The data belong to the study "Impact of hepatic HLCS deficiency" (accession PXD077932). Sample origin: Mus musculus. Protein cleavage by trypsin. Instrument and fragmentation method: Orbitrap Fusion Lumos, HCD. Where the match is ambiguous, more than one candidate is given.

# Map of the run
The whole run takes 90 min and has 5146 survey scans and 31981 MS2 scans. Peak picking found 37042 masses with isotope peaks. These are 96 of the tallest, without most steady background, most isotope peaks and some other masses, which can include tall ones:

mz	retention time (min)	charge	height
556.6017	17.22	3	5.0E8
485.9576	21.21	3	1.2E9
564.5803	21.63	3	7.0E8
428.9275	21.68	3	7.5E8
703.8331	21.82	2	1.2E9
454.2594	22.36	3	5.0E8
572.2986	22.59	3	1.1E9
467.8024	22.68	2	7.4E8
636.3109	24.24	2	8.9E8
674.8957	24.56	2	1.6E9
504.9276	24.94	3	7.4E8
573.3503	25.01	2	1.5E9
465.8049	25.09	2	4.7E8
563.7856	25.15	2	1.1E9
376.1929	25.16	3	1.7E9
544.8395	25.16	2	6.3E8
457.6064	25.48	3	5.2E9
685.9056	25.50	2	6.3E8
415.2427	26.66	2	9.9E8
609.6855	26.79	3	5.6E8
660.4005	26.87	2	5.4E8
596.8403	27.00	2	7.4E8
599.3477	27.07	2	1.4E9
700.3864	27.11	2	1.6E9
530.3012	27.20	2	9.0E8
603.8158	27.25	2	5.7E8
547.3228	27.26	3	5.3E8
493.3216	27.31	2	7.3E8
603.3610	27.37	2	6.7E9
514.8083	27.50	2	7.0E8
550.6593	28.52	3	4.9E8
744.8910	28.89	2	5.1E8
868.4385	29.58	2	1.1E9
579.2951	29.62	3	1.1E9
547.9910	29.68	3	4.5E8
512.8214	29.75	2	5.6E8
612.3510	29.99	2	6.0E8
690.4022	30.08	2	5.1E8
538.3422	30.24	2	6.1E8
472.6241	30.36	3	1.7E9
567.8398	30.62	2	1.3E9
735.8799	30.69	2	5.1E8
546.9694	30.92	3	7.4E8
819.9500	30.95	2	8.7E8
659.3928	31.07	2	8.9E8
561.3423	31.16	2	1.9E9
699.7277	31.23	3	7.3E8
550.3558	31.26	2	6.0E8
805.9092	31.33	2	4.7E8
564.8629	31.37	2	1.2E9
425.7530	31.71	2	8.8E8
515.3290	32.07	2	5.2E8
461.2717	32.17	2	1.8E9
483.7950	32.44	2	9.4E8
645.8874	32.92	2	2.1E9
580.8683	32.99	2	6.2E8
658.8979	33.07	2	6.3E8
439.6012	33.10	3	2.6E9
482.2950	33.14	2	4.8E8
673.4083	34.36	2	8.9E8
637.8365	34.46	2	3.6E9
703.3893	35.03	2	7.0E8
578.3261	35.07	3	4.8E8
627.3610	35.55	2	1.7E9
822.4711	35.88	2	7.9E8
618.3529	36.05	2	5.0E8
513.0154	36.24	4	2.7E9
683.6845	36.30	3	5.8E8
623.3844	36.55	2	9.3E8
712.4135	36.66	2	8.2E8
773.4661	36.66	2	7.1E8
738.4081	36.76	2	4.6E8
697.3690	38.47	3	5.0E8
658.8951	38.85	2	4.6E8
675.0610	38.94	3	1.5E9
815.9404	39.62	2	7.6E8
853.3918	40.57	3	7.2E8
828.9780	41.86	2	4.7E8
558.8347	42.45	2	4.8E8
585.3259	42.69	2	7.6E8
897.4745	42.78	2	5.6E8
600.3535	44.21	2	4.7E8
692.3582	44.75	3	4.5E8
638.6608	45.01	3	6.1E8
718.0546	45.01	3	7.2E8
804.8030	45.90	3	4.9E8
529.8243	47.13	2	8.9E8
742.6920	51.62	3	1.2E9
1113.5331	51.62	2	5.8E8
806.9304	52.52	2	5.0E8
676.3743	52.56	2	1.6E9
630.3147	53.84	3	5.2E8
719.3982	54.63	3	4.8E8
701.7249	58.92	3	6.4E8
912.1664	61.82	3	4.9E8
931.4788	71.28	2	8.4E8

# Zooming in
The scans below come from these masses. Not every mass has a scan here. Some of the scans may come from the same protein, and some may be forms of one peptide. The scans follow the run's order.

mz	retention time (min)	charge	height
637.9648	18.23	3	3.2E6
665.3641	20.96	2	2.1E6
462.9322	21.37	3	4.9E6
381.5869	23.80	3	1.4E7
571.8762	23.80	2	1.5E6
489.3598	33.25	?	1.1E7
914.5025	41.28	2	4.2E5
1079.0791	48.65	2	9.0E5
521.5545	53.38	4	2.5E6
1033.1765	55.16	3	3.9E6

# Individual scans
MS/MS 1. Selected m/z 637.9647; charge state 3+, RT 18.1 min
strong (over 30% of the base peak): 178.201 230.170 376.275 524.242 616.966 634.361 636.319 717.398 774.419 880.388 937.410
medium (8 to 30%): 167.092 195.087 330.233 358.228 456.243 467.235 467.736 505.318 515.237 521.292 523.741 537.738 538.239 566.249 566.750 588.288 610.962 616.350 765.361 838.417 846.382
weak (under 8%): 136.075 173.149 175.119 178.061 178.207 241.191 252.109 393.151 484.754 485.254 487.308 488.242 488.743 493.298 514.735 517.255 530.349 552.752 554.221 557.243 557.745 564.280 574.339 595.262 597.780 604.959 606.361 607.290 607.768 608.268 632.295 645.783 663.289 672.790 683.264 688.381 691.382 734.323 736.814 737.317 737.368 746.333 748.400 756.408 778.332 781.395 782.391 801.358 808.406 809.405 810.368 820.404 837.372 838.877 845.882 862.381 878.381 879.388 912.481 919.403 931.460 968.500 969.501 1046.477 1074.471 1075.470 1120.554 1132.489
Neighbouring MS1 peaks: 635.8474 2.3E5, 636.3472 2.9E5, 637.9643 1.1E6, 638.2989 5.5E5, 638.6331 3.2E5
Shortlist:
- [+229.1629]-QYDEDGHGM[+15.9949]EEK[+229.1629]: very strong, 99%
Labelled peaks: 376.275: y1 +K[+229.1629], 505.318: y2 +E, 634.361: y3 +E, 781.395: y4 +M[+15.9949], 838.417: y5 +G, 488.242: y6++ +H, 358.228: b1 +[+229.1629]-Q, 521.292: b2 +Y, 636.319: b3 +D, 765.361: b4 +E, 880.388: b5 +D, 937.410: b6 +G, 1074.471: b7 +H, 537.738: b7++, 566.249: b8++ +G, 487.308: y2-H2O, 616.350: y3-H2O, 717.398: y4-CH4SO, 774.419: y5-CH4SO, 820.404: y5-H2O, 456.243: y6-CH4SO++, 968.500: y7-CH4SO, 862.381: b5-H2O, 919.403: b6-H2O, 557.243: b8-H2O++, 330.233: a1, 493.298: a2, 737.368: a4, 1046.477: a7, 632.295: prec-NH3+++, 252.109: internal-GHG, 136.075: imm. Y, 230.170: tag ion, 488.743: y6++ isotope, 969.501: y7-CH4SO isotope, 1075.470: b7 isotope

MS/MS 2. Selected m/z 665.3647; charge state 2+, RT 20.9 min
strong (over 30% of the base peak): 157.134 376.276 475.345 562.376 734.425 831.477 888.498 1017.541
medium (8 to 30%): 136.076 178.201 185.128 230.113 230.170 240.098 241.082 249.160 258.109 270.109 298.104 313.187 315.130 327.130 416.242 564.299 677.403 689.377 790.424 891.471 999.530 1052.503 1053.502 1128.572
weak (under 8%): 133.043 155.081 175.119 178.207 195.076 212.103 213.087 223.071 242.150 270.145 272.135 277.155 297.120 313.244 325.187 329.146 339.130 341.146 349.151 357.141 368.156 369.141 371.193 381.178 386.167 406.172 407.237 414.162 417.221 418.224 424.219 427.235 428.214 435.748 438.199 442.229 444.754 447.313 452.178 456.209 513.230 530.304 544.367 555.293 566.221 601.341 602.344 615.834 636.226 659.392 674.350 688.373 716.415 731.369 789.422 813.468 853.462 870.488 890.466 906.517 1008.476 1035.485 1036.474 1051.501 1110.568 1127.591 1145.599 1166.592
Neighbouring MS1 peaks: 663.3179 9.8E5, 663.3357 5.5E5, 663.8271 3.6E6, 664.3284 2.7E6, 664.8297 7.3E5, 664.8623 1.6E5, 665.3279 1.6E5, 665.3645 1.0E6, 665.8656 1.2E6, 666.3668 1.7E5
Shortlist:
- AIQEGPGDSVK[+229.1629]: very strong, 99%
Labelled peaks: 376.276: y1 +K[+229.1629], 475.345: y2 +V, 562.376: y3 +S, 677.403: y4 +D, 734.425: y5 +G, 831.477: y6 +P, 416.242: y6++, 888.498: y7 +G, 444.754: y7++, 1017.541: y8 +E, 1145.599: y9 +Q, 185.128: b2 +AI, 313.187: b3 +Q, 442.229: b4 +E, 544.367: y3-H2O, 659.392: y4-H2O, 716.415: y5-H2O, 813.468: y6-H2O, 407.237: y6-H2O++, 870.488: y7-H2O, 435.748: y7-H2O++, 999.530: y8-H2O, 1127.591: y9-H2O, 1128.572: y9-NH3, 564.299: y9-H2O++, 424.219: b4-H2O, 157.134: a2, 155.081: internal-GP, 212.103: internal-GPG, 230.113: internal-QE-CO, 240.098: internal-QE-H2O, 242.150: internal-IQ, 258.109: internal-QE, 270.109: internal-PGD, 297.120: internal-QEG-H2O, 315.130: internal-QEG, 327.130: internal-GPGD, 341.146: internal-EGPG, 357.141: internal-PGDS, 371.193: internal-IQE, 428.214: internal-IQEG, 456.209: internal-PGDSV, 230.170: tag ion

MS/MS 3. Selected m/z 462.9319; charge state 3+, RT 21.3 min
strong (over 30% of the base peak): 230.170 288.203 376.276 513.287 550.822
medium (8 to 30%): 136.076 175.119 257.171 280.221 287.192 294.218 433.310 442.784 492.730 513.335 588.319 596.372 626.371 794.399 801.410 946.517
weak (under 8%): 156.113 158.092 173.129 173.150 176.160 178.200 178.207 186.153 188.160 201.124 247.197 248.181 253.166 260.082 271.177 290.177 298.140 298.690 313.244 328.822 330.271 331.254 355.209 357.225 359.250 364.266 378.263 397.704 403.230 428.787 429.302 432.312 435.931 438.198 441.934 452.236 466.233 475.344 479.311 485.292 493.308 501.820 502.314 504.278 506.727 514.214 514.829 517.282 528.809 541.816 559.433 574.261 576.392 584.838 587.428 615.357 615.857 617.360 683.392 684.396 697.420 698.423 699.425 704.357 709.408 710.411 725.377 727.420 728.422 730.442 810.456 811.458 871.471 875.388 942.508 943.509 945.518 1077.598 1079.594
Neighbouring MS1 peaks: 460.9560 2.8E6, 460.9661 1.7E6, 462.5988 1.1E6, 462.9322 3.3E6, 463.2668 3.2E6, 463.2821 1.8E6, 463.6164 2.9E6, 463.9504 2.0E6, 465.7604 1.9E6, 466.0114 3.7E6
Shortlist:
- [+229.1629]-GPELTM[+15.9949]HK[+229.1629]: very strong, 99%
Labelled peaks: 376.276: y1 +K[+229.1629], 513.335: y2 +H, 257.171: y2++, 287.192: b1 +[+229.1629]-G, 513.287: b3 +PE, 626.371: b4 +L, 727.420: b5 +T, 359.250: y1-NH3, 596.372: y3-CH4SO, 697.420: y4-CH4SO, 709.408: b5-H2O, 810.456: b6-CH4SO, 485.292: a3, 699.425: a5, 230.170: tag ion

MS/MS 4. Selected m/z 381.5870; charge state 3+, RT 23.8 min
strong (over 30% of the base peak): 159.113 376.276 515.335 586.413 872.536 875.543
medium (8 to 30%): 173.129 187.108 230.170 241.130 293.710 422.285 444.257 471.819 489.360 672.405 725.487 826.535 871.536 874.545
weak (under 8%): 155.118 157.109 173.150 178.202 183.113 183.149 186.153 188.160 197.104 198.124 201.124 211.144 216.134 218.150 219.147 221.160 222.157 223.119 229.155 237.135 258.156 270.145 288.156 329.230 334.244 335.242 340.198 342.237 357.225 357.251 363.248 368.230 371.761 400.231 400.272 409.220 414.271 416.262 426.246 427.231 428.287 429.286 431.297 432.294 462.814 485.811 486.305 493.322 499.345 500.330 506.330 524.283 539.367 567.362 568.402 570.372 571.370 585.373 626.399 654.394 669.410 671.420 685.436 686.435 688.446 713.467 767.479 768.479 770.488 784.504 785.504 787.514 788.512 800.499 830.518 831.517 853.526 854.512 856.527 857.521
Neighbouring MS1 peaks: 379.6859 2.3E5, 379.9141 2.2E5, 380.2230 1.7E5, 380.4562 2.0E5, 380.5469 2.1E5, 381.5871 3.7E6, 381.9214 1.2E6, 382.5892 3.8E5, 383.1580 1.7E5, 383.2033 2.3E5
Shortlist:
- ISVTRPLK[+229.1629]: very strong, 99%
Labelled peaks: 376.276: y1 +K[+229.1629], 489.360: y2 +L, 586.413: y3 +P, 293.710: y3++, 371.761: y4++ +R, 422.285: y5++ +T, 471.819: y6++ +V, 515.335: y7++ +S, 201.124: b2 +IS, 654.394: b6, 767.479: b7 +L, 568.402: y3-H2O, 725.487: y4-NH3, 363.248: y4-NH3++, 826.535: y5-NH3, 462.814: y6-H2O++, 506.330: y7-H2O++, 183.113: b2-H2O, 173.129: a2, 626.399: a6, 159.113: internal-SV-CO, 183.149: internal-PL-CO, 187.108: internal-SV, 211.144: internal-PL, 258.156: internal-TR, 270.145: internal-SVT-H2O, 288.156: internal-SVT, 357.225: internal-VTR, 444.257: internal-SVTR, 230.170: tag ion

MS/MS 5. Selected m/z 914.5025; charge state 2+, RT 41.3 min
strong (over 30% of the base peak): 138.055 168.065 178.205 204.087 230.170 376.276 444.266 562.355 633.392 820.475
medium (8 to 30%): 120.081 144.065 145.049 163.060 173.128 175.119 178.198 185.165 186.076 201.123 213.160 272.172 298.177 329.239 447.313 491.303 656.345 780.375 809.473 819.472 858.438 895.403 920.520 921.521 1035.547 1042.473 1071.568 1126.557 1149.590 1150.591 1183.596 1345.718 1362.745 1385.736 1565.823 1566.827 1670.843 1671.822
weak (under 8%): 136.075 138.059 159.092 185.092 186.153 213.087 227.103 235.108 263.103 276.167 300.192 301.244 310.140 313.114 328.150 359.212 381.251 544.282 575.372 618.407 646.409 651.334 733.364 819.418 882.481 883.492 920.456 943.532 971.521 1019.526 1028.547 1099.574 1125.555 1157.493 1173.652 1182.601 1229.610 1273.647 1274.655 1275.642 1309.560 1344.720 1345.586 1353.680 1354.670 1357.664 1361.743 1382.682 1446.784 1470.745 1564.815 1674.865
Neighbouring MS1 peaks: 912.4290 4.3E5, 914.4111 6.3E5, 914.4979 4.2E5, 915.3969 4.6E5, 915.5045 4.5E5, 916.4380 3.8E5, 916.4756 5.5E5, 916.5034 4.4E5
Shortlist:
- [+229.1629]-VDPDYTVYAQAK[+229.1629]: very strong, 99%
Labelled peaks: 376.276: y1 +K[+229.1629], 447.313: y2 +A, 575.372: y3 +Q, 646.409: y4 +A, 809.473: y5 +Y, 329.239: b1 +[+229.1629]-V, 444.266: b2 +D, 656.345: b4 +PD, 920.456: b6 +YT, 1019.526: b7 +V, 301.244: a1, 136.075: imm. Y, 230.170: tag ion
Looks chimeric with: [+229.1629]-ELEEQLGPVAEETR (2+, m/z 914.98): 175.119: y1, 276.167: y2, 858.438: b5, 971.521: b6, 1028.547: b7, 1099.574: y10, 1357.664: y12, 1470.745: y13

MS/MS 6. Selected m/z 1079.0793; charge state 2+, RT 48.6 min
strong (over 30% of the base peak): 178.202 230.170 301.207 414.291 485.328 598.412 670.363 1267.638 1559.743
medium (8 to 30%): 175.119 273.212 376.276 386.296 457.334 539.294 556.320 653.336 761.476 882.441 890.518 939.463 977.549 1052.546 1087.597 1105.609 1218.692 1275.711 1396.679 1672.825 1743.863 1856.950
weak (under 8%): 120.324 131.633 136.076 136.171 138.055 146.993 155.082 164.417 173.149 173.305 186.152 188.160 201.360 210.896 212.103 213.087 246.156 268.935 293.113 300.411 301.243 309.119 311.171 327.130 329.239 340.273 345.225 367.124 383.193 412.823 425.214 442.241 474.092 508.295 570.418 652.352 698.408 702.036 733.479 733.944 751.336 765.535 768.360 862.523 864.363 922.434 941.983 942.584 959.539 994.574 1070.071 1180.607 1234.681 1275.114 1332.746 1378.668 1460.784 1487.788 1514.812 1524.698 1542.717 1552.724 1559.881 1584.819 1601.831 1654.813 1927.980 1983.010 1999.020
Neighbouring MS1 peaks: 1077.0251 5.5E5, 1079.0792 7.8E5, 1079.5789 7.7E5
Shortlist:
- [+229.1629]-ALAIYESQLGPDNPNVAR: very strong, 99%
Labelled peaks: 175.119: y1 +R, 246.156: y2 +A, 345.225: y3 +V, 556.320: y5 +PN, 670.363: y6 +N, 882.441: y8 +PD, 939.463: y9 +G, 1052.546: y10 +L, 1180.607: y11 +Q, 1267.638: y12 +S, 1396.679: y13 +E, 1559.743: y14 +Y, 1672.825: y15 +I, 1743.863: y16 +A, 1856.950: y17 +L, 301.207: b1 +[+229.1629]-A, 414.291: b2 +L, 485.328: b3 +A, 598.412: b4 +I, 761.476: b5 +Y, 890.518: b6 +E, 977.549: b7 +S, 1105.609: b8 +Q, 1218.692: b9 +L, 1275.711: b10 +G, 1487.788: b12 +PD, 1601.831: b13 +N, 442.241: y4-NH3, 539.294: y5-NH3, 653.336: y6-NH3, 768.360: y7-NH3, 922.434: y9-NH3, 1378.668: y13-H2O, 1542.717: y14-NH3, 1654.813: y15-H2O, 959.539: b7-H2O, 1087.597: b8-H2O, 1584.819: b13-NH3, 273.212: a1, 386.296: a2, 457.334: a3, 570.418: a4, 733.479: a5, 862.523: a6, 1070.071: prec-H2O++, 155.082: internal-GP, 212.103: internal-NP, 213.087: internal-PD, 293.113: internal-YE, 311.171: internal-PNV, 327.130: internal-PDN, 383.193: internal-LGPD, 425.214: internal-NPNV, 136.076: imm. Y, 230.170: tag ion

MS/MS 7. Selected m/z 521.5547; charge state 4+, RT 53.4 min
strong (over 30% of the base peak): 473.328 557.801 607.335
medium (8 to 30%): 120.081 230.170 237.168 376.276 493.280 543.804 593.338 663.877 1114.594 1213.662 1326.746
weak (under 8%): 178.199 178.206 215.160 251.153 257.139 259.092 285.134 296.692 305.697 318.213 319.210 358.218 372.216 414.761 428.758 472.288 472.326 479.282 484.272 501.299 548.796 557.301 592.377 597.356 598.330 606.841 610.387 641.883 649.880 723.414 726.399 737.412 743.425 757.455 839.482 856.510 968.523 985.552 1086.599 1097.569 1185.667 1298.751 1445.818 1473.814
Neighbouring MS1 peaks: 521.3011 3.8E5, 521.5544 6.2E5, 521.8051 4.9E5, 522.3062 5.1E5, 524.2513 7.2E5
Shortlist:
- [+229.1629]-RDLEIEEVLFHPK[+229.1629]: very strong, 99%
Labelled peaks: 376.276: y1 +K[+229.1629], 473.328: y2 +P, 237.168: y2++, 610.387: y3 +H, 305.697: y3++, 757.455: y4 +F, 501.299: b2 +[+229.1629]-RD, 251.153: b2++, 743.425: b4 +LE, 372.216: b4++, 856.510: b5 +I, 428.758: b5++, 985.552: b6 +E, 493.280: b6++, 1114.594: b7 +E, 557.801: b7++, 1213.662: b8 +V, 607.335: b8++, 1326.746: b9 +L, 663.877: b9++, 1473.814: b10 +F, 737.412: b10++, 592.377: y3-H2O, 484.272: b2-NH3, 597.356: b3-NH3, 726.399: b4-NH3, 839.482: b5-NH3, 968.523: b6-NH3, 1097.569: b7-NH3, 548.796: b7-H2O++, 598.330: b8-H2O++, 1086.599: a7, 1185.667: a8, 1298.751: a9, 1445.818: a10, 257.139: internal-FH-CO, 259.092: internal-EE, 285.134: internal-FH, 120.081: imm. F, 230.170: tag ion

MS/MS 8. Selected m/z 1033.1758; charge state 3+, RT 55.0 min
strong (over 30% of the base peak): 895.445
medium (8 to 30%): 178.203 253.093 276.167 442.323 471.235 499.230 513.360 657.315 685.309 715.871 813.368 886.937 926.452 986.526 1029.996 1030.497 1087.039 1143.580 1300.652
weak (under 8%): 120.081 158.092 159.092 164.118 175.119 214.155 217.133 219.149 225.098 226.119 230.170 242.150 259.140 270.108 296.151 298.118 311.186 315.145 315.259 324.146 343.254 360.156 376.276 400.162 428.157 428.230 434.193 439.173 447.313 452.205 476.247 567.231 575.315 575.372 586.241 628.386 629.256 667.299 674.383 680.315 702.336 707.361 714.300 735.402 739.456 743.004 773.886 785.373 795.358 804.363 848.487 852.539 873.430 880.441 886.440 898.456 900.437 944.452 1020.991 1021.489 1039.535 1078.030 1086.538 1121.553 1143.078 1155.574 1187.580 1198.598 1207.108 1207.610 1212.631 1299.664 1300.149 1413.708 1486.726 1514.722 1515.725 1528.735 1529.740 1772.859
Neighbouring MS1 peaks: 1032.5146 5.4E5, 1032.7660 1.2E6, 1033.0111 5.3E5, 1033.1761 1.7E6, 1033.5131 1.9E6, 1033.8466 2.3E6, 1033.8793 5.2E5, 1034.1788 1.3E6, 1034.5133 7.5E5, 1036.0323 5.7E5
Shortlist: none found

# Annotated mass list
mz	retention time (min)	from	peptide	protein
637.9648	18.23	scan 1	[+229.1629]-QYDEDGHGM[+15.9949]EEK[+229.1629]	Klc4
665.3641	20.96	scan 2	AIQEGPGDSVK[+229.1629]	Klc4
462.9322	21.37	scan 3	[+229.1629]-GPELTM[+15.9949]HK[+229.1629]	Ganc
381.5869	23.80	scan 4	ISVTRPLK[+229.1629]	Cfb
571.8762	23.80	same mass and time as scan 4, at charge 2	ISVTRPLK[+229.1629]	Cfb
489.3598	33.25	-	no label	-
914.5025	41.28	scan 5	[+229.1629]-VDPDYTVYAQAK[+229.1629]	Ganc
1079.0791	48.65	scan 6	[+229.1629]-ALAIYESQLGPDNPNVAR	Klc4
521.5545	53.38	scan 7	[+229.1629]-RDLEIEEVLFHPK[+229.1629]	Cfb
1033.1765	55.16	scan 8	no label	-

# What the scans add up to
- Scans 1, 2 and 6: 3 peptides of Kinesin light chain 4 (Klc4, Q9DBS5). These scans cover residues 155-166, 363-380 and 518-528 of its 619 residues.
- Scans 3 and 5: 2 peptides of Neutral alpha-glucosidase C (Ganc, Q8BVW0). These scans cover residues 426-437 and 504-511 of its 898 residues.
- Scans 4 and 7: 2 peptides of Complement factor B (Cfb, P04186). These scans cover residues 496-503 and 543-555 of its 761 residues.